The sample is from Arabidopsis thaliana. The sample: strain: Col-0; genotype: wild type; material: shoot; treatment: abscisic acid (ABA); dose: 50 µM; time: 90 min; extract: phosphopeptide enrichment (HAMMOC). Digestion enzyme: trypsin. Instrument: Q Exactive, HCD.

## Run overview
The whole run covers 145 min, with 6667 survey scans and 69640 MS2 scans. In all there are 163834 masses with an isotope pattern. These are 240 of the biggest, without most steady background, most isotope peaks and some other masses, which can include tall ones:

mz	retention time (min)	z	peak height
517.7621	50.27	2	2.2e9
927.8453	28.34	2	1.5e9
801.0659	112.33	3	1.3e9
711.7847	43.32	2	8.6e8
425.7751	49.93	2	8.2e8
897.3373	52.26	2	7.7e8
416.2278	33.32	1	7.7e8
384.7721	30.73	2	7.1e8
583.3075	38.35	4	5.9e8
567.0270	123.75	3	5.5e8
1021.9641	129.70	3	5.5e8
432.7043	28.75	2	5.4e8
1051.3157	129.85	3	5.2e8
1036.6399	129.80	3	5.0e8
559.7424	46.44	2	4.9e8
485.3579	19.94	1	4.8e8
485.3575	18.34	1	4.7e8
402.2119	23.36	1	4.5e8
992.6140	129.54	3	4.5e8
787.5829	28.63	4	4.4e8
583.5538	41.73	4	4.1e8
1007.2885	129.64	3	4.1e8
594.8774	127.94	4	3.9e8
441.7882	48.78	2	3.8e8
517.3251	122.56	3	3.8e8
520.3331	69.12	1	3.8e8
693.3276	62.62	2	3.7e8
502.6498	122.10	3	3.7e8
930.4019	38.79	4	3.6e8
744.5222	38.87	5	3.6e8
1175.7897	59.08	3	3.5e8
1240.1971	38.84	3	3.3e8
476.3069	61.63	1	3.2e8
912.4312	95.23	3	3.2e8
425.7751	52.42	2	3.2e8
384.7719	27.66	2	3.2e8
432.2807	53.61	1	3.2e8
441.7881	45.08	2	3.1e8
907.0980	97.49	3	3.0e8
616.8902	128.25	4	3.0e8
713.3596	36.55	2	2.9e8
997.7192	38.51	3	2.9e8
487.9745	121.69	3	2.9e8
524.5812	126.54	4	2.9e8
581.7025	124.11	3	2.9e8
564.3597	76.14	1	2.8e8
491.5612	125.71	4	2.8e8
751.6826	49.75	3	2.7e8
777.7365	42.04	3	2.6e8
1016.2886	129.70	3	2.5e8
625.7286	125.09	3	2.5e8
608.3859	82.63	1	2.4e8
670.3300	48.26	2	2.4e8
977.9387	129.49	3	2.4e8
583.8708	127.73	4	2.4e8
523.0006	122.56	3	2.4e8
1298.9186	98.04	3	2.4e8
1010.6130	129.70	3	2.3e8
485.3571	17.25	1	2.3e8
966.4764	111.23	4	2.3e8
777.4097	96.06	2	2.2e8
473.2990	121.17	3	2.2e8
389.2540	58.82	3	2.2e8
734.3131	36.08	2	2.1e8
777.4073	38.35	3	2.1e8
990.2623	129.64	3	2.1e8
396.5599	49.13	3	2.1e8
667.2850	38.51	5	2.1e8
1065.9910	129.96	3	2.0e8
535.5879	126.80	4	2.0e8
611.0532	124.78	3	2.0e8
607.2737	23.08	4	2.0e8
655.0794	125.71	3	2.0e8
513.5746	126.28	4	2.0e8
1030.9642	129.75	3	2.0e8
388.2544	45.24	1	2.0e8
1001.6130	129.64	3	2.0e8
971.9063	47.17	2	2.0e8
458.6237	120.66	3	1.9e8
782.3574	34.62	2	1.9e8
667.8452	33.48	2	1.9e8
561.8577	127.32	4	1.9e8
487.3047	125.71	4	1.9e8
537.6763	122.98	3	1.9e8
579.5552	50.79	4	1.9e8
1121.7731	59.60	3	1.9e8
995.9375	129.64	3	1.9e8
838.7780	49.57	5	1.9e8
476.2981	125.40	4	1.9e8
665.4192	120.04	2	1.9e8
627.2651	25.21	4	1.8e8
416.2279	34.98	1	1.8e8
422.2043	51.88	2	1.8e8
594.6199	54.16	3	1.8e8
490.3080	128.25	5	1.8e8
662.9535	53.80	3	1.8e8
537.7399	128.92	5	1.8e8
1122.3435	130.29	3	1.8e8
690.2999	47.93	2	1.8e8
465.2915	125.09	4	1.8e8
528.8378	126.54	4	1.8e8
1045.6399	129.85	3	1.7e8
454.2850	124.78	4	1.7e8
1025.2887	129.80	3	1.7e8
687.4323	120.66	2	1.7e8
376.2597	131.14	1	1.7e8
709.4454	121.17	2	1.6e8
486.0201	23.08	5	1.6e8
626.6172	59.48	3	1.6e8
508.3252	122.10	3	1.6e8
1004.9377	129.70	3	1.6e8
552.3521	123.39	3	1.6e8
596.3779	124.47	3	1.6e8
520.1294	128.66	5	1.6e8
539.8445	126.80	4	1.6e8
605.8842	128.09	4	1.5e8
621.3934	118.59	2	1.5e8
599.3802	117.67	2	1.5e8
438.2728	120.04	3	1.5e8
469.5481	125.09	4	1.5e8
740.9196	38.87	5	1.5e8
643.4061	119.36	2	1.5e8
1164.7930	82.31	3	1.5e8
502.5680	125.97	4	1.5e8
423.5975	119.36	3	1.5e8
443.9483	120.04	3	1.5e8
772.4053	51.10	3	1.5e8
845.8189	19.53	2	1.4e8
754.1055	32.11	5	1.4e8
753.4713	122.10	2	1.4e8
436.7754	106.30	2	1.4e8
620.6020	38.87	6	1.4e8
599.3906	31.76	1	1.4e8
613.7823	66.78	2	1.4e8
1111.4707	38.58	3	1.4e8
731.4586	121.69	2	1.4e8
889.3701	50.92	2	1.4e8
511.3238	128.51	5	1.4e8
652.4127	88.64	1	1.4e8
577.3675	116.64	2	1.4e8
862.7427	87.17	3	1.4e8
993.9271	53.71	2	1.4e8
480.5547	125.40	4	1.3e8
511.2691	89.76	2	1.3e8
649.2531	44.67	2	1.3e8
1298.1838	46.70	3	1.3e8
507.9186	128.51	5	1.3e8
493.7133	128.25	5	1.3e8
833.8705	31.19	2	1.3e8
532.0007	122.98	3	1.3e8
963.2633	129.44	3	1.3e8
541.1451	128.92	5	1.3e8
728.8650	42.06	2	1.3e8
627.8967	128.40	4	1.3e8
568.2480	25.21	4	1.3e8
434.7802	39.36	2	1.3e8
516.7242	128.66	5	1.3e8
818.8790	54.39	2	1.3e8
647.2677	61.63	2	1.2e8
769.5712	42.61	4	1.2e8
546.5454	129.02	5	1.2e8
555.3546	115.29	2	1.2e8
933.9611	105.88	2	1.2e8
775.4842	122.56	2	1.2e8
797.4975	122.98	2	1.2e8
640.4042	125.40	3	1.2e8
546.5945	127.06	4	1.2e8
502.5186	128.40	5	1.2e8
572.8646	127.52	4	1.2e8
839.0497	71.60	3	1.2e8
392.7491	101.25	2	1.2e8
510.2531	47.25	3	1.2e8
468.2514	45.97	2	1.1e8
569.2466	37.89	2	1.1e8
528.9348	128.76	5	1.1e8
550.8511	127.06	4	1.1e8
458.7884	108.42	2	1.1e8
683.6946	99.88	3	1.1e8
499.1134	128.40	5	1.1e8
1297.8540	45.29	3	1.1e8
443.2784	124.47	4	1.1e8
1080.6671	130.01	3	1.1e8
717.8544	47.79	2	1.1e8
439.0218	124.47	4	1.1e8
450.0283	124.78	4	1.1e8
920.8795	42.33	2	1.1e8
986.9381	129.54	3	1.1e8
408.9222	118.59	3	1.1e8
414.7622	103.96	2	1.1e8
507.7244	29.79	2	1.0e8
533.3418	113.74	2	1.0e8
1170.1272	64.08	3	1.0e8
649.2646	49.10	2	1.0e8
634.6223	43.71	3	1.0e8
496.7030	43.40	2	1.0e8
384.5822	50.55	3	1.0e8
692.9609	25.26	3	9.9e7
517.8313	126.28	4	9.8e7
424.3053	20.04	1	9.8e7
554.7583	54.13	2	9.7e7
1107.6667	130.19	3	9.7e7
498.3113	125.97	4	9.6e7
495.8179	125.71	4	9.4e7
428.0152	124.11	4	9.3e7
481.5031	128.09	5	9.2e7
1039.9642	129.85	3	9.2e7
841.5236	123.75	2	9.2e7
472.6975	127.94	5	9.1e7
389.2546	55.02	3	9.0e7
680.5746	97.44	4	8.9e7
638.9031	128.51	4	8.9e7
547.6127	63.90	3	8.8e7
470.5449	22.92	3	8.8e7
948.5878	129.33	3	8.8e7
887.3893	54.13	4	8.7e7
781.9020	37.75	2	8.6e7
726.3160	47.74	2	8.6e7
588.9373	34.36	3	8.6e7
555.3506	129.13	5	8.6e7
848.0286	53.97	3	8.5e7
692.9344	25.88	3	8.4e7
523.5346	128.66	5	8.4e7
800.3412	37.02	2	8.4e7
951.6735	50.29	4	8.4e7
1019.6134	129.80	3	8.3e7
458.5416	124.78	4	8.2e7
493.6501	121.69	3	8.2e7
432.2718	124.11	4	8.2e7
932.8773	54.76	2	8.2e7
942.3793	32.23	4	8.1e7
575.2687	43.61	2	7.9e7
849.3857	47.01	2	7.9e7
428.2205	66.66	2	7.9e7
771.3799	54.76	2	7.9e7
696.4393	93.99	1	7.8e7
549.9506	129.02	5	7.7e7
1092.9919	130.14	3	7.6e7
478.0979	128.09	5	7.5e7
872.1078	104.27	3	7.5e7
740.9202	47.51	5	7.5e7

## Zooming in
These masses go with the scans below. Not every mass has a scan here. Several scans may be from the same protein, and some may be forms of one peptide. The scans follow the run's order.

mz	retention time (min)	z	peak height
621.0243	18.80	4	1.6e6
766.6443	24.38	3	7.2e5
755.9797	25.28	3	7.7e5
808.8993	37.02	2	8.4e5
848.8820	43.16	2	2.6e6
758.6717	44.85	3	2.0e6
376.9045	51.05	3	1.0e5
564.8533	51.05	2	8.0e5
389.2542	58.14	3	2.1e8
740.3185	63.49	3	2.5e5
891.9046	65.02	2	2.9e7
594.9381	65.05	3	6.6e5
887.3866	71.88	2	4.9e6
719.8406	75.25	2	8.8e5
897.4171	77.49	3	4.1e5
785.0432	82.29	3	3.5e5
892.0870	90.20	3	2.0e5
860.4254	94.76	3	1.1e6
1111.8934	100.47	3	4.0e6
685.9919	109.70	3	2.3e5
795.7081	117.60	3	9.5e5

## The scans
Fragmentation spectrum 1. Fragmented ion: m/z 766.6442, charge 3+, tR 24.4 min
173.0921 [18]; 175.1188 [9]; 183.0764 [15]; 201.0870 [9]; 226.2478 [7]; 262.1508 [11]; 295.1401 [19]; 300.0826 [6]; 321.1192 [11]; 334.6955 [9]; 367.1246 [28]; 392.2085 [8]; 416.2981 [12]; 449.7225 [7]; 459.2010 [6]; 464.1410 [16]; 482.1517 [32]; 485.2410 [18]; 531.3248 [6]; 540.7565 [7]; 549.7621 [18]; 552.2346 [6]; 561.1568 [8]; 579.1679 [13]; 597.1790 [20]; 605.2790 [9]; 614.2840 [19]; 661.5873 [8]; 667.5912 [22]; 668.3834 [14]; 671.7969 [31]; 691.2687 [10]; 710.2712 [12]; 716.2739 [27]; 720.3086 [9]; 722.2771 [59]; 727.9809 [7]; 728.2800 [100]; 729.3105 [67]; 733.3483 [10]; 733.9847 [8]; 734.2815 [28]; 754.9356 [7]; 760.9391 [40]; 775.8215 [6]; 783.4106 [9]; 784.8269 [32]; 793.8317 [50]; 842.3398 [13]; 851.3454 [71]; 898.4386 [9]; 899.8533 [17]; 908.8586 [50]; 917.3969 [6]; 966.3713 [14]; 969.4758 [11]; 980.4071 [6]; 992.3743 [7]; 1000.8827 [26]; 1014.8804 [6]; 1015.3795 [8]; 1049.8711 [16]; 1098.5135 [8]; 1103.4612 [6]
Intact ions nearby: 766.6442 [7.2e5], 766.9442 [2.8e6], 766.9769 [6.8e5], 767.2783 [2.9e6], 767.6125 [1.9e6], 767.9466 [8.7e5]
Interpreted peaks:
y1: 175.1188
y2: 262.1508
y7: 733.3483
y9: 1015.3795
y9-H3PO4: 917.3969
y9-H3PO4^2: 459.2010
y11-H3PO4: 1103.4612
y11-H3PO4^2: 552.2346
b9-H2O: 980.4071
b13-NH3^2: 691.2687
precursor-H3PO4^3: 733.9847
Candidate sequences:
1. ENATQHSETVGEDS(+79.97)PSTADSR - more likely than not, 75%
2. EANTQHSETVGEDS(+79.97)PSTADSR - less likely, 15%
From: Protein TIME FOR COFFEE (TIC, Q94KE2), if the peptide is right

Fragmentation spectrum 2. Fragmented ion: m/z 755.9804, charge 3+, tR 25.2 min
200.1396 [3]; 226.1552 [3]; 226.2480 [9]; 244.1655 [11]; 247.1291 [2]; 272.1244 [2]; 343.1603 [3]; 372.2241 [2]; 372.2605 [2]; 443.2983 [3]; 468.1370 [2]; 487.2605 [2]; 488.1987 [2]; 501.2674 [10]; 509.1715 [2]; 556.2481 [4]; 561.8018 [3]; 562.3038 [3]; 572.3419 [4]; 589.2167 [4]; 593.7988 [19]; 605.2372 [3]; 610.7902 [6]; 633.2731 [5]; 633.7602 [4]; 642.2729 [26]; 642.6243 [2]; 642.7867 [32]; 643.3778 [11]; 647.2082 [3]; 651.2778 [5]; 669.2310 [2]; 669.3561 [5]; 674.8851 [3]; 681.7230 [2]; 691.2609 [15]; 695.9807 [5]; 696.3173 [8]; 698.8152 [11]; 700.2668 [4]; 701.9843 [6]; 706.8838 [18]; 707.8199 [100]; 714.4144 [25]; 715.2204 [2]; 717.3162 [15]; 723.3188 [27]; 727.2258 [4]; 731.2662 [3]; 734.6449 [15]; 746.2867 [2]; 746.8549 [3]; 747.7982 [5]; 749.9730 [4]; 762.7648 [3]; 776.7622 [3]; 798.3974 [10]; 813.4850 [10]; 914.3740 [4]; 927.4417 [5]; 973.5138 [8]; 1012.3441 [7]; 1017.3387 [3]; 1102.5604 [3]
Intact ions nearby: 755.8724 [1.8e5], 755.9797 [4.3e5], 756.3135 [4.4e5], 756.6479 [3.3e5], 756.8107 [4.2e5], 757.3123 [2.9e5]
Interpreted peaks:
y2: 244.1655
y3: 372.2605
y4: 443.2983
y5: 572.3419
y6: 643.3778
y7: 714.4144
y8: 813.4850
y9: 973.5138
y9^2: 487.2605
y10: 1102.5604
y12^2: 698.8152
b9: 1017.3387
b9^2: 509.1715
b11^2: 647.2082
b12^2: 727.2258
b13^2: 776.7622
y2-H2O: 226.1552
precursor-H3PO4^3: 723.3188
precursor-CH4SO^3: 734.6449
precursor-H2O^3: 749.9730
internal-AAE: 272.1244
internal-AAEA: 343.1603
Candidate sequences:
1. S(+79.97)SSERGGEM(+15.99)M(+15.99)EC(+57.02)VAAEAKPK - about even, 50%
2. SS(+79.97)SERGGEM(+15.99)M(+15.99)EC(+57.02)VAAEAKPK - less likely, 25%
3. SSS(+79.97)ERGGEM(+15.99)M(+15.99)EC(+57.02)VAAEAKPK - less likely, 20%
From: Protein TIME FOR COFFEE (TIC, Q94KE2)

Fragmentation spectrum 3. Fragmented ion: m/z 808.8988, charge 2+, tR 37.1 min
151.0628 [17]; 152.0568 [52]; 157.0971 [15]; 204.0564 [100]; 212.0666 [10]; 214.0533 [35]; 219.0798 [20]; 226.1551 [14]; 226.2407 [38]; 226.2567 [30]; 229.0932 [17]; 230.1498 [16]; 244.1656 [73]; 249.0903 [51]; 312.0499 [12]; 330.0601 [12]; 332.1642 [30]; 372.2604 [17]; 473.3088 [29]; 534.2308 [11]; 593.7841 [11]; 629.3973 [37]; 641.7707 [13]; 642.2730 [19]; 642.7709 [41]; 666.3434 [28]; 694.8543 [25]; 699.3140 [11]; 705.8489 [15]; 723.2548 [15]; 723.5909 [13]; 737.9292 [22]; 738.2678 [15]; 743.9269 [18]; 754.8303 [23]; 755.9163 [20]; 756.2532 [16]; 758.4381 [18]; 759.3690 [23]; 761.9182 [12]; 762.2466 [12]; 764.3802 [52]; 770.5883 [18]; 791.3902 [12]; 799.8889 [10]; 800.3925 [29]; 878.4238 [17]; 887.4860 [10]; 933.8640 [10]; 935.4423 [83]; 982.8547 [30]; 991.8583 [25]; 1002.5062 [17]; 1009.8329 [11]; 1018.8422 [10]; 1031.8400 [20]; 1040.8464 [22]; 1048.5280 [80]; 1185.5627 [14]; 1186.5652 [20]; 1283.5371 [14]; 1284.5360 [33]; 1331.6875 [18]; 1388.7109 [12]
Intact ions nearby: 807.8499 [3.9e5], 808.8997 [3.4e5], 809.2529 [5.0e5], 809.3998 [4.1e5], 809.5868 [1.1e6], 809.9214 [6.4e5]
Interpreted peaks:
y8: 764.3802
y9: 878.4238
y10: 935.4423
y11: 1048.5280
y14: 1331.6875
y14^2: 666.3434
y15: 1388.7109
y15^2: 694.8543
b2: 229.0932
b2-NH3: 212.0666
precursor-H2O^2: 799.8889
precursor-NH3^2: 800.3925
Candidate sequences:
1. NNGPSVLGNPTTSSGSK - highly likely, 90%
From: Protein TIME FOR COFFEE (TIC, Q94KE2)

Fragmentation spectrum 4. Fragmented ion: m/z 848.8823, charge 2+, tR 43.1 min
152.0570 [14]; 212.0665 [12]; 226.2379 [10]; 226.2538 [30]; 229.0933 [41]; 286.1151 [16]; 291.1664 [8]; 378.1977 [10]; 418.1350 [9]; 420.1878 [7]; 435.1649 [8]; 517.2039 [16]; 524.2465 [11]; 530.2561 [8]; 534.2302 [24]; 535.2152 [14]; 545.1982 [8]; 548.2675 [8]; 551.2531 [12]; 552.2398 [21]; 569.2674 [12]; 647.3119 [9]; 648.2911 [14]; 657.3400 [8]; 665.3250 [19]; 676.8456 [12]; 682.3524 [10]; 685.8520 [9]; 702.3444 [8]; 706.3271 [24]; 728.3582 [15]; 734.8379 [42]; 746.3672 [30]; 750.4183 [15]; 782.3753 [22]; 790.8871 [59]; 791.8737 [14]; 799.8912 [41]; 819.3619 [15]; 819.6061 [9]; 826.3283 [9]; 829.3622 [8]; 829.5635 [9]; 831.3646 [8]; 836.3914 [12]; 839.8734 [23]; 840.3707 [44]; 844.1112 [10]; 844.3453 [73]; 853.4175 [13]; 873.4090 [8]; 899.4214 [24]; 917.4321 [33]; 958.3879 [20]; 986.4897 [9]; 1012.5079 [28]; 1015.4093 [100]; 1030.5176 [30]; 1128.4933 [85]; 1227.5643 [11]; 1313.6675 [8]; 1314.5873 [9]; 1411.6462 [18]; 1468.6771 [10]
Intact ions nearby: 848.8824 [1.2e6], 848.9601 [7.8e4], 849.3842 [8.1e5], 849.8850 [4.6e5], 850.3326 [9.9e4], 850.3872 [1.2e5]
Compared with scan 3, this peptide measures about 79.97 Da heavier. Shared peaks include that scan's b2. Shifted by that mass: scan 3's y8 to 844.3453, y9 to 958.3879, y10 to 1015.4093, y11 to 1128.4933, y14 to 1411.6462.
Interpreted peaks:
y3: 291.1664
y4: 378.1977
y5: 545.1982
y8: 844.3453
y9: 958.3879
y10: 1015.4093
y11: 1128.4933
y12: 1227.5643
y13: 1314.5873
y14: 1411.6462
y14^2: 706.3271
y15: 1468.6771
y15^2: 734.8379
b2: 229.0933
b3: 286.1151
b6: 569.2674
b7: 682.3524
b9: 853.4175
y6-H3PO4: 548.2675
y8-H3PO4: 746.3672
y8-H2O: 826.3283
y10-H3PO4: 917.4321
y11-H3PO4: 1030.5176
y14-H3PO4: 1313.6675
y14-H3PO4^2: 657.3400
y15-H3PO4^2: 685.8520
b2-NH3: 212.0665
b6-H2O: 551.2531
b6-NH3: 552.2398
b7-NH3: 665.3250
b9-NH3: 836.3914
precursor-H3PO4^2: 799.8912
precursor-H2O^2: 839.8734
precursor-NH3^2: 840.3707
Candidate sequences:
1. NNGPSVLGNPTTS(+79.97)SGSK - highly likely, 85%
2. NNGPSVLGNPTTSS(+79.97)GSK - less likely, 5%
From: Protein TIME FOR COFFEE (TIC, Q94KE2)

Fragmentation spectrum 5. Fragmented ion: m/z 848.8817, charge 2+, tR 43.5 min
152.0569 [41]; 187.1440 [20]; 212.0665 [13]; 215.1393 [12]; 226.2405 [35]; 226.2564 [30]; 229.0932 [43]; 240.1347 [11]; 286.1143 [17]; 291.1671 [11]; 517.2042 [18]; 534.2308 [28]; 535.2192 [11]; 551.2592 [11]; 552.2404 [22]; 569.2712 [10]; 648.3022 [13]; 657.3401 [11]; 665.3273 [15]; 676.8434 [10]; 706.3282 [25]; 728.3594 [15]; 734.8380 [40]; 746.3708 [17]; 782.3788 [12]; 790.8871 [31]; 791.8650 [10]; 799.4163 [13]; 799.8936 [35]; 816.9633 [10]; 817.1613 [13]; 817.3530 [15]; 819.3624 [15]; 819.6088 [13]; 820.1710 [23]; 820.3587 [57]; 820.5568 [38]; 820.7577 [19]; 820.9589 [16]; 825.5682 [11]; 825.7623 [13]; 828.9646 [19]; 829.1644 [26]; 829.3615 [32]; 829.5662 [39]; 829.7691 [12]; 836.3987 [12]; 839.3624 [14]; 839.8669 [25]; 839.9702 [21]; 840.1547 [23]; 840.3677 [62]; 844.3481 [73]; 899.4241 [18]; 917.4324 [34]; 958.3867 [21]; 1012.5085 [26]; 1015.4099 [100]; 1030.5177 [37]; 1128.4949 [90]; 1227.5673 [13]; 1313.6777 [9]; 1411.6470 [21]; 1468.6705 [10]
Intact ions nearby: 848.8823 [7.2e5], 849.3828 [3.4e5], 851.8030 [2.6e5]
Interpreted peaks:
y3: 291.1671
y8: 844.3481
y9: 958.3867
y10: 1015.4099
y11: 1128.4949
y12: 1227.5673
y14: 1411.6470
y14^2: 706.3282
y15: 1468.6705
y15^2: 734.8380
y16^2: 791.8650
b2: 229.0932
b3: 286.1143
b6: 569.2712
y8-H3PO4: 746.3708
y10-H3PO4: 917.4324
y11-H3PO4: 1030.5177
y14-H3PO4: 1313.6777
y14-H3PO4^2: 657.3401
b2-NH3: 212.0665
b6-H2O: 551.2592
b6-NH3: 552.2404
b7-NH3: 665.3273
b9-NH3: 836.3987
precursor-H3PO4^2: 799.8936
precursor-NH3^2: 840.3677
Candidate sequences:
1. NNGPSVLGNPTTSS(+79.97)GSK - about even, 45%
2. NNGPSVLGNPTTS(+79.97)SGSK - less likely, 30%
3. NNGPSVLGNPTT(+79.97)SSGSK - less likely, 10%
4. NNGPSVLGNPTTSSGS(+79.97)K - less likely, 10%
From: Protein TIME FOR COFFEE (TIC, Q94KE2)

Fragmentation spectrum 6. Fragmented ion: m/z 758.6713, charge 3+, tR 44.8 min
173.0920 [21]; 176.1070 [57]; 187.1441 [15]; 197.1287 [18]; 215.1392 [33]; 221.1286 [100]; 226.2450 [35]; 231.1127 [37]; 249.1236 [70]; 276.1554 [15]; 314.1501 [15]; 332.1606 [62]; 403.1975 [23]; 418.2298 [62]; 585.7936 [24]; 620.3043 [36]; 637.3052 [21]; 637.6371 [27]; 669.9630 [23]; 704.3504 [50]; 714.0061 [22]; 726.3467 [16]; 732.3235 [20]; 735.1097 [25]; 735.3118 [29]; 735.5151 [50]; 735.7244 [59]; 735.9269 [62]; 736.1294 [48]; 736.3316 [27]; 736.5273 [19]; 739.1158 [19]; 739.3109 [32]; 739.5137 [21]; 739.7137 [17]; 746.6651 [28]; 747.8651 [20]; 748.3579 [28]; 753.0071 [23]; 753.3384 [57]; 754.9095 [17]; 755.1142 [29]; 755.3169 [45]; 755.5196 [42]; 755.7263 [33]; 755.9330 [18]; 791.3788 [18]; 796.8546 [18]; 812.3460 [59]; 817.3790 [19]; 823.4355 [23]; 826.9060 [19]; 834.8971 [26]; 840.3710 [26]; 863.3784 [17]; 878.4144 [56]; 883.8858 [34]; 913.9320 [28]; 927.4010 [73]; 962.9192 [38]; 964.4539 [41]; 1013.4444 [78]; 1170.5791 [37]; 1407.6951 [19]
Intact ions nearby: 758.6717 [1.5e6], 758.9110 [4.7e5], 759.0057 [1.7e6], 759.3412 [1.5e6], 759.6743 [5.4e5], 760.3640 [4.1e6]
Interpreted peaks:
y4: 418.2298
y7: 823.4355
y10: 1170.5791
y10^2: 585.7936
y13^2: 753.3384
y14^2: 796.8546
y15^2: 840.3710
y16^2: 883.8858
y17^2: 927.4010
y18^2: 962.9192
y19^2: 1013.4444
b2: 249.1236
y11-H3PO4^2: 620.3043
y13-H3PO4: 1407.6951
y13-H3PO4^2: 704.3504
y14-H3PO4^2: 747.8651
y15-H3PO4^2: 791.3788
y16-H3PO4^2: 834.8971
y17-H3PO4^2: 878.4144
y18-H3PO4^2: 913.9320
y19-H3PO4^2: 964.4539
b2-H2O: 231.1127
b3-H2O: 332.1606
b4-H2O: 403.1975
a2: 221.1286
internal-TA: 173.0920
Candidate sequences:
1. FTTASSSSPAS(+79.97)PSYYNKPSSK - almost certain, 99%
From: Probable beta-1,3-galactosyltransferase 12 (B3GALT12, Q66GS2)

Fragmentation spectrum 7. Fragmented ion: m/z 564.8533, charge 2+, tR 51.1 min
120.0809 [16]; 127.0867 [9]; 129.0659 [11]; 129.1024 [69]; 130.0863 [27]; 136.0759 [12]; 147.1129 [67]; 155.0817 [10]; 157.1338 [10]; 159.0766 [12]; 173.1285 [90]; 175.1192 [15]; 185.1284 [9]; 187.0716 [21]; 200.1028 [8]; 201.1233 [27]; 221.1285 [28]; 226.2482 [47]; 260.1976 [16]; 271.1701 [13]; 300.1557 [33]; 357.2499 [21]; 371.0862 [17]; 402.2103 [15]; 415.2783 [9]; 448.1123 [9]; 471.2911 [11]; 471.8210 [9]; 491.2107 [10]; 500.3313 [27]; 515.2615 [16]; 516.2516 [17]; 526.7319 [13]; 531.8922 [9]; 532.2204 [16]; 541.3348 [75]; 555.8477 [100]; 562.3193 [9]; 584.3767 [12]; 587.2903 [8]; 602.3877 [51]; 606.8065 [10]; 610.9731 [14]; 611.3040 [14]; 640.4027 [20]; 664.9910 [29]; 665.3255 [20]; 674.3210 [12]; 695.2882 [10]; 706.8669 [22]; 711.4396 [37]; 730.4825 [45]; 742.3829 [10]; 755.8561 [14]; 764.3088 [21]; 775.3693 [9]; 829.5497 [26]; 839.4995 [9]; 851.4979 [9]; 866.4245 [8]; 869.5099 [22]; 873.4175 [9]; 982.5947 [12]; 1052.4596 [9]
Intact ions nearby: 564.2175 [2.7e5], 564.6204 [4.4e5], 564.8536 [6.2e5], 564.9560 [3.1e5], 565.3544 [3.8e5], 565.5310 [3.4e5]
Interpreted peaks:
y1: 147.1129
y2: 260.1976
y6: 602.3877
y7: 730.4825
y8: 829.5497
y8^2: 415.2783
y9^2: 471.8210
y10^2: 500.3313
b2: 187.0716
b3: 300.1557
b9: 869.5099
b10: 982.5947
y1-H2O: 129.1024
y1-NH3: 130.0863
y6-H2O: 584.3767
b9-H2O: 851.4979
a2: 159.0766
precursor-H2O^2: 555.8477
Candidate sequences:
1. EGLVKGTLALK - almost certain, 99%
From: Beta carbonic anhydrase 1, chloroplastic (BCA1, P27140)

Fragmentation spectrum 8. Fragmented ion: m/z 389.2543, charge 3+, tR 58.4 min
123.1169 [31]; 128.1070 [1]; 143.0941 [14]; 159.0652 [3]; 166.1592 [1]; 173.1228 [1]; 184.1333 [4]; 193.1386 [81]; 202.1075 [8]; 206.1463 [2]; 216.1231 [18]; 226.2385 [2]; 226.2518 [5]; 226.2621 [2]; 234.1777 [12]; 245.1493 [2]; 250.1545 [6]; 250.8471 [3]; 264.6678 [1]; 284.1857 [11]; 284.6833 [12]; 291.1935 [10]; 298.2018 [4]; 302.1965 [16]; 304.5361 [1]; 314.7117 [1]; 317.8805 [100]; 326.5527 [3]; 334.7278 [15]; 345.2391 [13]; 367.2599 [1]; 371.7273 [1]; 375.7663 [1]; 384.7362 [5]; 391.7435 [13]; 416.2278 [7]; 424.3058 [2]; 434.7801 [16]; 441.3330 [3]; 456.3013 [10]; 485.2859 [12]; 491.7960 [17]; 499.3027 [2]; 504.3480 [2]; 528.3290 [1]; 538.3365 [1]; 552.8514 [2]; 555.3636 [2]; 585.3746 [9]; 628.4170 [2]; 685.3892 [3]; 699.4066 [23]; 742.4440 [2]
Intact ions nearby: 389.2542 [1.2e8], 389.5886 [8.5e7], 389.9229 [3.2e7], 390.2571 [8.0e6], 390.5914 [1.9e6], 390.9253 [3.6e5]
Interpreted peaks: no assignments
Candidate sequences: unidentified

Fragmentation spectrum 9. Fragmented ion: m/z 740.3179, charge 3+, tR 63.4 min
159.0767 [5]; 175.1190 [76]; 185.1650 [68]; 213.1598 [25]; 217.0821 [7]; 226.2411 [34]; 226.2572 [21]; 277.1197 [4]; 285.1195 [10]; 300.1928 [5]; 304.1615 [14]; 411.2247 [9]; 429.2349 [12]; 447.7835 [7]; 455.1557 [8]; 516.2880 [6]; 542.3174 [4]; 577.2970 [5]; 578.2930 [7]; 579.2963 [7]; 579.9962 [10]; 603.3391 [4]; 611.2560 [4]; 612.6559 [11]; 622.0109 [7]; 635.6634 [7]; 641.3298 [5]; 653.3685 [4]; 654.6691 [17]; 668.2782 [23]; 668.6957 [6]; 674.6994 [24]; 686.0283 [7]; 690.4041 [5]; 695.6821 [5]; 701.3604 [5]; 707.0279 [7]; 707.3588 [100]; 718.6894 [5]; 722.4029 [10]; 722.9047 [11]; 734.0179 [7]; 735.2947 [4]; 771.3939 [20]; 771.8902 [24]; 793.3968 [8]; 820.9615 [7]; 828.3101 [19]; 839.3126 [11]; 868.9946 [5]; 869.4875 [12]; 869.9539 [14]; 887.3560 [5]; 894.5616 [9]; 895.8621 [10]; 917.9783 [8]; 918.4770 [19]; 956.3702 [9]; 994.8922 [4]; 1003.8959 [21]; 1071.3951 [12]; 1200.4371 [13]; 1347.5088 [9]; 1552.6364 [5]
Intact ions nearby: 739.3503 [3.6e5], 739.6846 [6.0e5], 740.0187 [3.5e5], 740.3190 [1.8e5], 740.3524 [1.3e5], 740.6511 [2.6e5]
Interpreted peaks:
y1: 175.1190
y2: 304.1615
y3: 455.1557
y4: 611.2560
y5: 668.2782
y6: 828.3101
y7: 956.3702
y8: 1071.3951
y9: 1200.4371
y10: 1347.5088
y14^2: 839.3126
y15^2: 895.8621
y17^2: 1003.8959
b2: 213.1598
b3: 300.1928
b4: 429.2349
b5: 542.3174
y17-H2O^2: 994.8922
b4-H2O: 411.2247
a2: 185.1650
internal-SA: 159.0767
internal-SE: 217.0821
internal-FE: 277.1197
Candidate sequences:
1. VISELGDSAFEDQC(+57.02)GRC(+47.98)ER - highly likely, 90%
From: Beta carbonic anhydrase 1, chloroplastic (BCA1, P27140)

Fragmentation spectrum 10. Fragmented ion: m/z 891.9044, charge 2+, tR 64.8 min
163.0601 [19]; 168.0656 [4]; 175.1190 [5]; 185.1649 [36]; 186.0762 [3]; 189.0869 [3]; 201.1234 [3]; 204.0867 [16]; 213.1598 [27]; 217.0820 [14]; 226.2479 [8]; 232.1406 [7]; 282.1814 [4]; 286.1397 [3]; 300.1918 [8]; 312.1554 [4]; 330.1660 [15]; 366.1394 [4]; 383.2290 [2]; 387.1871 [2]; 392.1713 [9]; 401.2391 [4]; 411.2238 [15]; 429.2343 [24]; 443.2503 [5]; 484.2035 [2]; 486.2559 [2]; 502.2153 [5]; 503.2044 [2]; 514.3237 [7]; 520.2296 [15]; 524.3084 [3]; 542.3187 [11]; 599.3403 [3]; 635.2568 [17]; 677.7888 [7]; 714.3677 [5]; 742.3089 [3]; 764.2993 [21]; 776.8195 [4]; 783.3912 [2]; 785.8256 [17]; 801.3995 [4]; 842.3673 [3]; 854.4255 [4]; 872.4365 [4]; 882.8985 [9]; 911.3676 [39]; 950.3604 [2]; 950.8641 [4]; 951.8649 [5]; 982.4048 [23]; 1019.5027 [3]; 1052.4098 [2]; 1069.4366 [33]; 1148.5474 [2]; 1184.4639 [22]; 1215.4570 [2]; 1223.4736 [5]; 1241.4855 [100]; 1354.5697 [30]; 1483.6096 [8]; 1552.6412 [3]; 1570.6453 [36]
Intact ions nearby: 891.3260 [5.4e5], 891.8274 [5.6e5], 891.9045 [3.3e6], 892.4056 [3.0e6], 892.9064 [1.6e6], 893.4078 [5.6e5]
Compared with scan 9, the neutral mass is about 436.14 Da lighter. Shared peaks include that scan's b2, b3, b4, b5 and y1. Shifted by that mass: scan 9's y5 to 232.1406 (y2 here), y6 to 392.1713 (y3 here), y7 to 520.2296 (y4 here), y8 to 635.2568 (y5 here), y9 to 764.2993 (y6 here).
Interpreted peaks:
y1: 175.1190
y2: 232.1406
y3: 392.1713
y4: 520.2296
y5: 635.2568
y6: 764.2993
y7: 911.3676
y8: 982.4048
y9: 1069.4366
y10: 1184.4639
y11: 1241.4855
y12: 1354.5697
y12^2: 677.7888
y13: 1483.6096
y13^2: 742.3089
y14: 1570.6453
y14^2: 785.8256
y15^2: 842.3673
b2: 213.1598
b3: 300.1918
b4: 429.2343
b5: 542.3187
b6: 599.3403
b7: 714.3677
b8: 801.3995
b9: 872.4365
b10: 1019.5027
b11: 1148.5474
y4-H2O: 502.2153
y4-NH3: 503.2044
y9-NH3: 1052.4098
y11-H2O: 1223.4736
y14-H2O: 1552.6412
y14-H2O^2: 776.8195
b3-H2O: 282.1814
b4-H2O: 411.2238
b5-H2O: 524.3084
b8-H2O: 783.3912
b9-H2O: 854.4255
a2: 185.1649
a4: 401.2391
a5: 514.3237
precursor-H2O^2: 882.8985
internal-SE-CO: 189.0869
internal-IS: 201.1234
internal-SE: 217.0820
internal-LGD: 286.1397
internal-ISE-H2O: 312.1554
internal-ISE: 330.1660
internal-SELG: 387.1871
internal-ISEL: 443.2503
Candidate sequences:
1. VISELGDSAFEDQC(+57.02)GR - almost certain, 99%
From: Beta carbonic anhydrase 1, chloroplastic (BCA1, P27140)

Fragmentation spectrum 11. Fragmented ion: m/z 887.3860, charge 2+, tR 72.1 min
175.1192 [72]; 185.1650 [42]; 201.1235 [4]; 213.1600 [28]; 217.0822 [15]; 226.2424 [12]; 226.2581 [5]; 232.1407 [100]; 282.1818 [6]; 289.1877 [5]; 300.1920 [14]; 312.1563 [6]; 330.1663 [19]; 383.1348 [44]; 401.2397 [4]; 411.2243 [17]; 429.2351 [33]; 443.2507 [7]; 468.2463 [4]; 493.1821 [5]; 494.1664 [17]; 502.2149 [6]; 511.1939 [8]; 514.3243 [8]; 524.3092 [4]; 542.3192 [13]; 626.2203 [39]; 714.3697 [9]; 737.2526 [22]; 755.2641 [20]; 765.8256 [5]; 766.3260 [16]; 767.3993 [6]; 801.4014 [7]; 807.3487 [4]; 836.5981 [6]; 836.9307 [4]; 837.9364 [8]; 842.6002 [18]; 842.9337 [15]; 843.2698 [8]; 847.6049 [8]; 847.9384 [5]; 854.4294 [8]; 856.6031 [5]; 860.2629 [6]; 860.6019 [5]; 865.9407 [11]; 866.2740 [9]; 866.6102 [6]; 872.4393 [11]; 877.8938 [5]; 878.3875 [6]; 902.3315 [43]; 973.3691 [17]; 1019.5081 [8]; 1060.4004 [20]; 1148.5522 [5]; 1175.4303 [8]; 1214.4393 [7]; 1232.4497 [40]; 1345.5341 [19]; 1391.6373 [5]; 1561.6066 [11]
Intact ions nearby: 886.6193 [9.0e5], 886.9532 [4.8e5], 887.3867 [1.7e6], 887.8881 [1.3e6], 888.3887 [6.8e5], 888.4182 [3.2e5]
Compared with scan 10, this peptide measures about 9.04 Da lighter. Shared peaks include that scan's b5, b7, b8, b9, b10, b11, y1 and y2. Moved by the same mass: scan 10's y3 to 383.1348, y4 to 511.1939, y5 to 626.2203, y6 to 755.2641, y7 to 902.3315.
Interpreted peaks:
y1: 175.1192
y2: 232.1407
y3: 383.1348
y4: 511.1939
y5: 626.2203
y6: 755.2641
y7: 902.3315
y8: 973.3691
y9: 1060.4004
y10: 1175.4303
y11: 1232.4497
y12: 1345.5341
y14: 1561.6066
b2: 213.1600
b3: 300.1920
b4: 429.2351
b5: 542.3192
b7: 714.3697
b8: 801.4014
b9: 872.4393
b10: 1019.5081
b11: 1148.5522
b13: 1391.6373
y4-H2O: 493.1821
y4-NH3: 494.1664
y6-H2O: 737.2526
y11-H2O: 1214.4393
b3-H2O: 282.1818
b4-H2O: 411.2243
b5-H2O: 524.3092
b9-H2O: 854.4294
a2: 185.1650
a4: 401.2397
a5: 514.3243
precursor-H2O^2: 878.3875
internal-IS: 201.1235
internal-SE: 217.0822
internal-ISE-H2O: 312.1563
internal-ISE: 330.1663
internal-ISEL: 443.2507
Candidate sequences:
1. VISELGDSAFEDQC(+47.98)GR - highly likely, 90%
From: Beta carbonic anhydrase 1, chloroplastic (BCA1, P27140)

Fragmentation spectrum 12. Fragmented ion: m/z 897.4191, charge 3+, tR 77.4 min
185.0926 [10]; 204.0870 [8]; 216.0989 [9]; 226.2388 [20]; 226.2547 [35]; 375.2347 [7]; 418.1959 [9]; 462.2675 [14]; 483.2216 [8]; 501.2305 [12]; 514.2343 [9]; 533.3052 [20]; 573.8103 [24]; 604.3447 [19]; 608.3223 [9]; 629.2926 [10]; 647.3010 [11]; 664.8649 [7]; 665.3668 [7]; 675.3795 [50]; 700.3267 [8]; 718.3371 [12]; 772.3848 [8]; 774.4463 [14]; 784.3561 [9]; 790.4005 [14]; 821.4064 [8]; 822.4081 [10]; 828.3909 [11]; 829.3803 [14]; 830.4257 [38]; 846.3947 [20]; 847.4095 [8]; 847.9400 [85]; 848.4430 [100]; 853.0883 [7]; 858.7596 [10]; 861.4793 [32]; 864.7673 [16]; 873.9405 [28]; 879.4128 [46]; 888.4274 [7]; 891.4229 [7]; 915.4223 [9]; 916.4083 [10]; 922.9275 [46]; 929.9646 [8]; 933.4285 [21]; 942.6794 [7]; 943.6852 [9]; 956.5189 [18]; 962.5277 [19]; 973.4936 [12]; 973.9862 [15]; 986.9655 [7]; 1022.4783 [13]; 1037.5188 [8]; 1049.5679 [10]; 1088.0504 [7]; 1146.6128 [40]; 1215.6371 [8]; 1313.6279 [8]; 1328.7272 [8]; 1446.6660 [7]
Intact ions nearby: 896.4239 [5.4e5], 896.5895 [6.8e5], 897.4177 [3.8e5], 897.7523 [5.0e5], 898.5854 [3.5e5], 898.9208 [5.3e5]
Interpreted peaks:
y3: 375.2347
y4: 462.2675
y5: 533.3052
y6: 604.3447
y7: 675.3795
y8: 774.4463
y9: 861.4793
y10: 962.5277
y11: 1049.5679
y12: 1146.6128
y12^2: 573.8103
y17^2: 879.4128
y18^2: 922.9275
y19^2: 986.9655
y20^2: 1022.4783
b4: 418.1959
b6: 647.3010
b7: 718.3371
b8: 846.3947
b9: 933.4285
y13-H3PO4: 1215.6371
y13-H3PO4^2: 608.3223
y14-H3PO4: 1328.7272
y14-H3PO4^2: 664.8649
y17-H3PO4^2: 830.4257
y17-CH4SO^2: 847.4095
y18-H3PO4^2: 873.9405
y20-H3PO4^2: 973.4936
y21-H3PO4^2: 1037.5188
y22-H3PO4^2: 1088.0504
b2-H2O: 185.0926
b5-H2O: 501.2305
b6-H2O: 629.2926
b7-H2O: 700.3267
b8-H2O: 828.3909
b9-H2O: 915.4223
b9-NH3: 916.4083
b13-CH4SO: 1313.6279
b14-H3PO4: 1446.6660
internal-TN: 216.0989
y14-H3PO4^2 13C: 665.3668
Candidate sequences:
1. TTNTTQAQSPSM(+15.99)LS(+79.97)PSTSVAAASSLR - almost certain, 99%
From: Protein TIME FOR COFFEE (TIC, Q94KE2)

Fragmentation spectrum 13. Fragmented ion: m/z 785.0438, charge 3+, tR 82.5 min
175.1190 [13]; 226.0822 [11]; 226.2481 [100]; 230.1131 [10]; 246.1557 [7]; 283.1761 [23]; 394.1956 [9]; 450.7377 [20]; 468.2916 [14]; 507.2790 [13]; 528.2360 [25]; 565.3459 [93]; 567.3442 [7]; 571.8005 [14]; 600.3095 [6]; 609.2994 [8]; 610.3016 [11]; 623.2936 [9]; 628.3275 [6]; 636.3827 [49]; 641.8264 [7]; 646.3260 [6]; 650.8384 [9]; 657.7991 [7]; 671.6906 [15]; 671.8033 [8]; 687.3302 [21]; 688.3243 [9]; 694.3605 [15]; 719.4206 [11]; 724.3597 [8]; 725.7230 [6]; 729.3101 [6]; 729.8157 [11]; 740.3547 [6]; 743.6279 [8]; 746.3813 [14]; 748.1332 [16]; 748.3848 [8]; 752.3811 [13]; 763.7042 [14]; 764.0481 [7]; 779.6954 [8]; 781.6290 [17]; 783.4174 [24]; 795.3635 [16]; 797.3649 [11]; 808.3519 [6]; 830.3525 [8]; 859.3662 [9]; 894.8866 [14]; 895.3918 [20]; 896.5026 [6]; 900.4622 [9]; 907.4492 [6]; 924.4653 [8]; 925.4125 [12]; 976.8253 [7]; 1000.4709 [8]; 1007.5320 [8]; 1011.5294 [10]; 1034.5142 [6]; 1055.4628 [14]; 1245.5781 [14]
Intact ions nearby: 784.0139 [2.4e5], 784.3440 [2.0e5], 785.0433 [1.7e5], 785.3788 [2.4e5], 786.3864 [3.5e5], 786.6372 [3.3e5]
Interpreted peaks:
y1: 175.1190
y4: 468.2916
y5: 565.3459
y5^2: 283.1761
y6: 636.3827
y7: 783.4174
y8: 896.5026
y9: 1011.5294
b11^2: 671.8033
b12^2: 729.3101
b14^2: 859.3662
b15^2: 894.8866
y7-CH4SO: 719.4206
precursor-H3PO4^3: 752.3811
b12^2 13C: 729.8157
b15^2 13C: 895.3918
Candidate sequences:
1. SSS(+79.97)PEKEKFEIDLM(+15.99)APPPVR - about even, 50%
2. S(+79.97)SSPEKEKFEIDLM(+15.99)APPPVR - less likely, 20%
3. SS(+79.97)SPEKEKFEIDLM(+15.99)APPPVR - less likely, 20%
From: Protein TIME FOR COFFEE (TIC, Q94KE2)

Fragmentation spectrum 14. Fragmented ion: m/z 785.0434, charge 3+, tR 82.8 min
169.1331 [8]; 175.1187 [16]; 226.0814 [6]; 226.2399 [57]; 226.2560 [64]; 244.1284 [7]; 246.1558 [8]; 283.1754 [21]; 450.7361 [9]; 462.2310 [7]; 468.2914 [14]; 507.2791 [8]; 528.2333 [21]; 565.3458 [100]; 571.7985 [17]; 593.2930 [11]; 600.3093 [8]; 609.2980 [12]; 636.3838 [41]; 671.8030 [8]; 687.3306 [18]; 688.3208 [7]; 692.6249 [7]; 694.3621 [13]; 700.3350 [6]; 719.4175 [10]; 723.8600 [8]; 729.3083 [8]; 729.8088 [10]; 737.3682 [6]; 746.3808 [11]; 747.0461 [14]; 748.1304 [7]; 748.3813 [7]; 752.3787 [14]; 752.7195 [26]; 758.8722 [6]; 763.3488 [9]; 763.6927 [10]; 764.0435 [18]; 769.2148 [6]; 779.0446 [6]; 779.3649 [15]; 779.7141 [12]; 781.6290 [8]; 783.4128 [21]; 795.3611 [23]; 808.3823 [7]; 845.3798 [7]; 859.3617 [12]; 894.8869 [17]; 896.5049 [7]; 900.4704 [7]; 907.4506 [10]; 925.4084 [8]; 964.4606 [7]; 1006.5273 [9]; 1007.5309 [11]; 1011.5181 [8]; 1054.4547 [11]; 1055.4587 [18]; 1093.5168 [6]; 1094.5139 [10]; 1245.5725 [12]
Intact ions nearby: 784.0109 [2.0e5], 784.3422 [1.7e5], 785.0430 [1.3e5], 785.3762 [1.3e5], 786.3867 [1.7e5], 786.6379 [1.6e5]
Interpreted peaks:
y1: 175.1187
y4: 468.2914
y5: 565.3458
y5^2: 283.1754
y6: 636.3838
y7: 783.4128
y8: 896.5049
y9: 1011.5181
y17^2: 1006.5273
b11^2: 671.8030
b12^2: 729.3083
b14^2: 859.3617
b15^2: 894.8869
y7-CH4SO: 719.4175
precursor-H3PO4^3: 752.3787
precursor-H2O^3: 779.0446
precursor-NH3^3: 779.3649
b12^2 13C: 729.8088
precursor-H3PO4^3 13C: 752.7195
Candidate sequences:
1. SSS(+79.97)PEKEKFEIDLM(+15.99)APPPVR - about even, 50%
2. S(+79.97)SSPEKEKFEIDLM(+15.99)APPPVR - less likely, 25%
3. SS(+79.97)SPEKEKFEIDLM(+15.99)APPPVR - less likely, 15%
From: Protein TIME FOR COFFEE (TIC, Q94KE2)

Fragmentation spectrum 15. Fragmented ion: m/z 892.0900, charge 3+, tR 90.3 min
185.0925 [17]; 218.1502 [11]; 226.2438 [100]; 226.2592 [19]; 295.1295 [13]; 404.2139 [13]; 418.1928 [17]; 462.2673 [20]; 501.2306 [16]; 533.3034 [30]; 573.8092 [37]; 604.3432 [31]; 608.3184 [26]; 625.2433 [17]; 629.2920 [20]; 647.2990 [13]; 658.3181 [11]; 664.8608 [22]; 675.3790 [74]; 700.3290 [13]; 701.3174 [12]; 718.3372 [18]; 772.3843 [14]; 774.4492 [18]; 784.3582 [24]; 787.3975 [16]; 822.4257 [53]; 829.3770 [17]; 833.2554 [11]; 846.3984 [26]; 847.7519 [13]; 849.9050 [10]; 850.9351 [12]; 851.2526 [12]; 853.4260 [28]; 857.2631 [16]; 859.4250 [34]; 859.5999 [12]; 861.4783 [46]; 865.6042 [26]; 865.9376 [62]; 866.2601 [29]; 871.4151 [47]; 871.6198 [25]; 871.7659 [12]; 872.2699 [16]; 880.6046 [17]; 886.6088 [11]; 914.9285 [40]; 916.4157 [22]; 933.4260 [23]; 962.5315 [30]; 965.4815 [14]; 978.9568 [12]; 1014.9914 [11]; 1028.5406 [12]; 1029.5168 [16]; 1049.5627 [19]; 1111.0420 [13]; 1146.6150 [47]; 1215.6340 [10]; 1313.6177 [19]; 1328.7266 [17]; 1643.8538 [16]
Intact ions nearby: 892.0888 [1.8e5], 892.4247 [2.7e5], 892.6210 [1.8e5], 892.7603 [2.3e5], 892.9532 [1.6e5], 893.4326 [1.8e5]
Relative to scan 12, this peptide measures about 15.99 Da lighter. Shared peaks include scan 12's y6, y7, y8, y9, y10, y11, y12 and y12^2. Shifted by that mass, divided by the ion's charge: scan 12's y17^2 to 871.4151, y18^2 to 914.9285, y19^2 to 978.9568.
Interpreted peaks:
y4: 462.2673
y5: 533.3034
y6: 604.3432
y7: 675.3790
y8: 774.4492
y9: 861.4783
y10: 962.5315
y11: 1049.5627
y12: 1146.6150
y12^2: 573.8092
y13: 1313.6177
y17^2: 871.4151
y18^2: 914.9285
y19^2: 978.9568
b4: 418.1928
b6: 647.2990
b7: 718.3372
b8: 846.3984
b9: 933.4260
y13-H3PO4: 1215.6340
y13-H3PO4^2: 608.3184
y14-H3PO4: 1328.7266
y14-H3PO4^2: 664.8608
y17-H3PO4: 1643.8538
y17-H3PO4^2: 822.4257
y18-H3PO4^2: 865.9376
y20-H3PO4^2: 965.4815
y21-H3PO4^2: 1029.5168
b2-H2O: 185.0925
b5-H2O: 501.2306
b6-H2O: 629.2920
b7-H2O: 700.3290
b7-NH3: 701.3174
b8-NH3: 829.3770
precursor-H3PO4^3: 859.4250
Candidate sequences:
1. TTNTTQAQSPSMLS(+79.97)PSTSVAAASSLR - almost certain, 99%
From: Protein TIME FOR COFFEE (TIC, Q94KE2)

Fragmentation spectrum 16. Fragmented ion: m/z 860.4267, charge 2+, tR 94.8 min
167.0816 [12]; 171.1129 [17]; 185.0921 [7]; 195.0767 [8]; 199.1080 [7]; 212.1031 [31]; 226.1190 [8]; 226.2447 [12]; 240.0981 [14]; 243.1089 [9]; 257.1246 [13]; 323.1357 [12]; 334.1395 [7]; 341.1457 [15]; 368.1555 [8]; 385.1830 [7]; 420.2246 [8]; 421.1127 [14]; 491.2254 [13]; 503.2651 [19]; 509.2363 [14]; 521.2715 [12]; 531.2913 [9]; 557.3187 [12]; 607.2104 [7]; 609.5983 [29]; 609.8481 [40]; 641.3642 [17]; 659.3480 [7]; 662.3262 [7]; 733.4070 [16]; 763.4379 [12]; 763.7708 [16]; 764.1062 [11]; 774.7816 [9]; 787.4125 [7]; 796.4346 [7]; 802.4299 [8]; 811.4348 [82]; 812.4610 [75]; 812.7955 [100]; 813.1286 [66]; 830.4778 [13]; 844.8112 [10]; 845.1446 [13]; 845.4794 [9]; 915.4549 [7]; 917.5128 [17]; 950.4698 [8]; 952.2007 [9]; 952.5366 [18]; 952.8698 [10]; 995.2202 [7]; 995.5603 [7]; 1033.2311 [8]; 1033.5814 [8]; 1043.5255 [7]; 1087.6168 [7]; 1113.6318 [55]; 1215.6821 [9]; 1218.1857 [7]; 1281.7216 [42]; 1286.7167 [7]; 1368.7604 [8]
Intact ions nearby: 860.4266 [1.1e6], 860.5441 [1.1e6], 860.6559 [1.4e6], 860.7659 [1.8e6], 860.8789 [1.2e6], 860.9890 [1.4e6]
Interpreted peaks:
y4: 521.2715
y7: 830.4778
y8: 917.5128
y10: 1113.6318
y10^2: 557.3187
y12: 1281.7216
y12^2: 641.3642
y13: 1368.7604
y14^2: 733.4070
b6: 607.2104
y4-H2O: 503.2651
y7-H2O: 812.4610
b4-H3PO4: 341.1457
b4-H2O: 421.1127
b6-H3PO4: 509.2363
precursor-H3PO4^2: 811.4348
Candidate sequences:
1. SS(+79.97)PSPAPVSPLVSTWK - about even, 50%
2. S(+79.97)SPSPAPVSPLVSTWK - about even, 40%
From: Protein TIME FOR COFFEE (TIC, Q94KE2)

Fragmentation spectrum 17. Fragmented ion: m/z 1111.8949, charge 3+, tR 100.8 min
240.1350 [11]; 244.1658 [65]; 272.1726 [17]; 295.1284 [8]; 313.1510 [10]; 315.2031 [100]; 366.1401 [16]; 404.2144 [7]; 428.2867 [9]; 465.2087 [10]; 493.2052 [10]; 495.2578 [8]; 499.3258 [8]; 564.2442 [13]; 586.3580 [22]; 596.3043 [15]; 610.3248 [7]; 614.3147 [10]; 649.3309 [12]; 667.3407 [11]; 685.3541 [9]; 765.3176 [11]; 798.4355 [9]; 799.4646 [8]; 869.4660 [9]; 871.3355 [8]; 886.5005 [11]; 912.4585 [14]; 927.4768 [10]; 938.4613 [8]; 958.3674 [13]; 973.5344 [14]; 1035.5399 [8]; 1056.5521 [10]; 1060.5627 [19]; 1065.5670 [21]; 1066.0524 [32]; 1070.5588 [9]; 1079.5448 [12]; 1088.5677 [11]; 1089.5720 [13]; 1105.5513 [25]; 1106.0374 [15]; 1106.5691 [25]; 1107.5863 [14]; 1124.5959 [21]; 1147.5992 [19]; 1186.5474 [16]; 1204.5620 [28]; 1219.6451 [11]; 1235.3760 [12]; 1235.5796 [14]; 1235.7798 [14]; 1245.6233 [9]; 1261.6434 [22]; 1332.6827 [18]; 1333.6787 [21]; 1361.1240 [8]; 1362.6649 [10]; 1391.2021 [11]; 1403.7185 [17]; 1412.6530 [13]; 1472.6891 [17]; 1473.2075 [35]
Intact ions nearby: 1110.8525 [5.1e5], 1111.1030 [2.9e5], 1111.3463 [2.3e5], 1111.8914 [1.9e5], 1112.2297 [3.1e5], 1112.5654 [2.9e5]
Interpreted peaks:
y2: 244.1658
y3: 315.2031
y4: 428.2867
y5: 499.3258
y6: 586.3580
y8: 799.4646
y9: 886.5005
y10: 973.5344
y11: 1060.5627
y12: 1147.5992
y13: 1261.6434
y14: 1332.6827
y15: 1403.7185
y22^2: 1065.5670
b5: 564.2442
b7: 765.3176
b11: 1204.5620
y9-NH3: 869.4660
y22-H2O^2: 1056.5521
y27-NH3^2: 1333.6787
b7-H3PO4: 667.3407
b11-H2O: 1186.5474
b13-NH3: 1412.6530
internal-PQS: 313.1510
internal-PQSSIT: 614.3147
Candidate sequences:
1. VSS(+79.97)PISNPQTLPQSSITLAANSSSSNVSAIAPK - less likely, 35%
2. VSSPISNPQTLPQSS(+79.97)ITLAANSSSSNVSAIAPK - less likely, 20%
3. VSSPISNPQTLPQS(+79.97)SITLAANSSSSNVSAIAPK - less likely, 20%
4. VS(+79.97)SPISNPQTLPQSSITLAANSSSSNVSAIAPK - less likely, 10%
5. anything else - less likely, 15%
From: Protein TIME FOR COFFEE (TIC, Q94KE2)

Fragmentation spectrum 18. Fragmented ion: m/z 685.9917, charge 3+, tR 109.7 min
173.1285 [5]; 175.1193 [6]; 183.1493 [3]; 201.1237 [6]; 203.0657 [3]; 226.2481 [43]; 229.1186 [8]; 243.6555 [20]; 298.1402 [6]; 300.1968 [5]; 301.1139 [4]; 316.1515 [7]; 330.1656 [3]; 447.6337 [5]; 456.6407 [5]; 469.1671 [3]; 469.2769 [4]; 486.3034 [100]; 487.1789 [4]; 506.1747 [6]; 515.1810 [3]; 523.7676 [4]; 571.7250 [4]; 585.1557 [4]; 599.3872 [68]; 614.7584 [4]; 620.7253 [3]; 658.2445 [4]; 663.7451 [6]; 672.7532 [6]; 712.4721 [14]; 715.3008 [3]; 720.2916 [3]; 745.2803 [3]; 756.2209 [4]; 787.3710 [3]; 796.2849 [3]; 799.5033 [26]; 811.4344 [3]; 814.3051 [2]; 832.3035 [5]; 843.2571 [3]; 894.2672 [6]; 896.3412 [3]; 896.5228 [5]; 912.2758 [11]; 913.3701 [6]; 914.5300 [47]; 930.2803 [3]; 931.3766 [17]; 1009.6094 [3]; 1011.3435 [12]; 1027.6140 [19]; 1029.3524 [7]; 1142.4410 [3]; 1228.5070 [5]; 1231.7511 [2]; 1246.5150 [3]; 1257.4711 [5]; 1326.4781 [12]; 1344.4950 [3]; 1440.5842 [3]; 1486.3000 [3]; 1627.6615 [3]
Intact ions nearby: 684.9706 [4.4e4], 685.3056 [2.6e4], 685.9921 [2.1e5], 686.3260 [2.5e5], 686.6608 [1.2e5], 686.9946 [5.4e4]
Interpreted peaks:
y1: 175.1193
y4: 486.3034
y4^2: 243.6555
y5: 599.3872
y5^2: 300.1968
y6: 712.4721
y7: 799.5033
y8: 914.5300
y9: 1027.6140
b6: 585.1557
b8: 756.2209
b9: 843.2571
b10: 930.2803
b11: 1029.3524
b12: 1142.4410
b13: 1257.4711
b14: 1344.4950
y4-NH3: 469.2769
y8-H2O: 896.5228
y9-H2O: 1009.6094
b4-H3PO4: 301.1139
b6-H3PO4: 487.1789
b8-H3PO4: 658.2445
b9-H3PO4: 745.2803
b10-H3PO4: 832.3035
b10-H2O: 912.2758
b11-H3PO4: 931.3766
b11-H2O: 1011.3435
b14-H3PO4: 1246.5150
b14-H2O: 1326.4781
internal-SI-CO: 173.1285
internal-SI: 201.1237
internal-DS: 203.0657
internal-LD: 229.1186
internal-LDS-H2O: 298.1402
internal-LDS: 316.1515
Candidate sequences:
1. S(+79.97)SGSGEGNSSVLDSIIPLTR - less likely, 35%
2. SSGS(+79.97)GEGNSSVLDSIIPLTR - less likely, 30%
3. SS(+79.97)GSGEGNSSVLDSIIPLTR - less likely, 30%
From: Protein TIME FOR COFFEE (TIC, Q94KE2)

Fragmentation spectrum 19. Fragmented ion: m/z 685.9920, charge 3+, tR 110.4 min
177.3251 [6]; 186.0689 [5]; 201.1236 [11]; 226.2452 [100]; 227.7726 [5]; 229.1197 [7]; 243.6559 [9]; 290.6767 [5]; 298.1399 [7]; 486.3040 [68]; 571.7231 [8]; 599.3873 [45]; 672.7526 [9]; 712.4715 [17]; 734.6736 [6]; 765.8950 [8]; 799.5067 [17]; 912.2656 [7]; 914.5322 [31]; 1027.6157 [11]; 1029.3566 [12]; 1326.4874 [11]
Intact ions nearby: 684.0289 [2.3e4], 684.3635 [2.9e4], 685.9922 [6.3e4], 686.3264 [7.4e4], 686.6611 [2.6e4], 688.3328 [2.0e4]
Interpreted peaks:
y4: 486.3040
y4^2: 243.6559
y5: 599.3873
y6: 712.4715
y7: 799.5067
y8: 914.5322
y9: 1027.6157
b11: 1029.3566
b14-H2O: 1326.4874
internal-SI: 201.1236
internal-LD: 229.1197
Candidate sequences:
1. S(+79.97)SGSGEGNSSVLDSIIPLTR - less likely, 25%
2. SS(+79.97)GSGEGNSSVLDSIIPLTR - less likely, 20%
3. SSGS(+79.97)GEGNSSVLDSIIPLTR - less likely, 20%
4. SSGSGEGNS(+79.97)SVLDSIIPLTR - less likely, 15%
5. anything else - less likely, 20%
From: Protein TIME FOR COFFEE (TIC, Q94KE2), if the peptide is right

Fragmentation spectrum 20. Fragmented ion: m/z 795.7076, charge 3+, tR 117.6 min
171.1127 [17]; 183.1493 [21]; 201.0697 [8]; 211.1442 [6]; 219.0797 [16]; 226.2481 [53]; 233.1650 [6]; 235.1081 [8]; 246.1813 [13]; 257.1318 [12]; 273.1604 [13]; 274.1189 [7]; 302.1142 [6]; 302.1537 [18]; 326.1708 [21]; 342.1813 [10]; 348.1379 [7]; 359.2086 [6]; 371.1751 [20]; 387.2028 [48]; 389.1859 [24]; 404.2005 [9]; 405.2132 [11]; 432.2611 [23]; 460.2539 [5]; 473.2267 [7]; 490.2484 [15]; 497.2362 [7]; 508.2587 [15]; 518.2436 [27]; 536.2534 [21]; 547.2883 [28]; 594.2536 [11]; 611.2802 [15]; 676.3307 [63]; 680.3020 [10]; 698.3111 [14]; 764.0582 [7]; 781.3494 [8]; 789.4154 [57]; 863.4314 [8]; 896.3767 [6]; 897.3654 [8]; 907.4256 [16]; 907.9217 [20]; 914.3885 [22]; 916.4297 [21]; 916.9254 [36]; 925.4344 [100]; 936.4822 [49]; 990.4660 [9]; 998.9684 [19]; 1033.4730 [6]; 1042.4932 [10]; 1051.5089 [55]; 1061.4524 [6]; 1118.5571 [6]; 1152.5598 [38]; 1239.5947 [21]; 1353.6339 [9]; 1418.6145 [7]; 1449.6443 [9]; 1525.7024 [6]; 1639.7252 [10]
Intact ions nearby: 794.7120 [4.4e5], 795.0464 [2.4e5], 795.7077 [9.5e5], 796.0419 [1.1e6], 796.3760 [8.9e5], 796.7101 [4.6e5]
Interpreted peaks:
y2: 246.1813
y3: 432.2611
y4: 547.2883
y5: 676.3307
y6: 789.4154
y7: 936.4822
y8: 1051.5089
y9: 1152.5598
y10: 1239.5947
y11: 1353.6339
y14: 1639.7252
y16^2: 925.4344
y17^2: 998.9684
y18^2: 1042.4932
b2: 171.1127
b3: 302.1537
b4: 389.1859
b5: 536.2534
b14: 1449.6443
y16-H2O^2: 916.4297
y16-NH3^2: 916.9254
y18-H2O^2: 1033.4730
b4-H2O: 371.1751
b5-H2O: 518.2436
a5: 508.2587
internal-PL-CO: 183.1493
internal-MS-H2O: 201.0697
internal-PL: 211.1442
internal-MS: 219.0797
internal-SF: 235.1081
internal-DW-CO: 274.1189
internal-DW: 302.1142
internal-PLD: 326.1708
internal-PLDGN: 497.2362
internal-PLDGNN: 611.2802
Candidate sequences:
1. GLMSFPLDGNNSTDFIEDWVK - almost certain, 99%
From: Beta carbonic anhydrase 1, chloroplastic (BCA1, P27140) (or a close relative)

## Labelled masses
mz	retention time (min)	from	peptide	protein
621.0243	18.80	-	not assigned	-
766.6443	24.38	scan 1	ENATQHSETVGEDS(+79.97)PSTADSR (uncertain)	TIC, if the peptide is right
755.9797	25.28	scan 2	S(+79.97)SSERGGEM(+15.99)M(+15.99)EC(+57.02)VAAEAKPK (site uncertain)	TIC
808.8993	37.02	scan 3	NNGPSVLGNPTTSSGSK	TIC
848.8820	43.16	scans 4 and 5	NNGPSVLGNPTTS(+79.97)SGSK (site uncertain)	TIC
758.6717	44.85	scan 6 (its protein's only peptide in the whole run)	FTTASSSSPAS(+79.97)PSYYNKPSSK	B3GALT12 (rests on one peptide)
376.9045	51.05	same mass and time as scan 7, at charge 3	EGLVKGTLALK	BCA1
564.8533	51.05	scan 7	EGLVKGTLALK	BCA1
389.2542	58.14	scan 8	not assigned	-
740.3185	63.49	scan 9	VISELGDSAFEDQC(+57.02)GRC(+47.98)ER	BCA1
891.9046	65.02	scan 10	VISELGDSAFEDQC(+57.02)GR	BCA1
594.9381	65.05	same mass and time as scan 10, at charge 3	VISELGDSAFEDQC(+57.02)GR	BCA1
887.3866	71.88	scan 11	VISELGDSAFEDQC(+47.98)GR	BCA1
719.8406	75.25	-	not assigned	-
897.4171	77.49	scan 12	TTNTTQAQSPSM(+15.99)LS(+79.97)PSTSVAAASSLR	TIC
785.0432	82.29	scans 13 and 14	SSS(+79.97)PEKEKFEIDLM(+15.99)APPPVR (site uncertain)	TIC
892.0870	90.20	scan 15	TTNTTQAQSPSMLS(+79.97)PSTSVAAASSLR	TIC
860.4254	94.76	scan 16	SS(+79.97)PSPAPVSPLVSTWK (site uncertain)	TIC
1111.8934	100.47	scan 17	VSS(+79.97)PISNPQTLPQSSITLAANSSSSNVSAIAPK (site uncertain)	TIC
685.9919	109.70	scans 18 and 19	S(+79.97)SGSGEGNSSVLDSIIPLTR (site uncertain)	TIC
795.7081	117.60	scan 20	GLMSFPLDGNNSTDFIEDWVK	BCA1 (or a close relative)

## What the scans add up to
- Scans 2, 3, 4, 5, 12, 13, 14, 15, 16, 17 and 18: 7 peptides of Protein TIME FOR COFFEE (TIC, Q94KE2). These scans cover residues 182-197, 349-381, 421-440, 480-519, 1276-1301 and 1408-1424 of its 1550 residues. Scans 1 and 19 may belong here too.
- Scans 7, 9, 10, 11 and 20: 4 peptides of Beta carbonic anhydrase 1, chloroplastic (BCA1, P27140). These scans cover residues 235-255, 264-282 and 300-310 of its 347 residues. 1 of the peptides could also come from a close relative.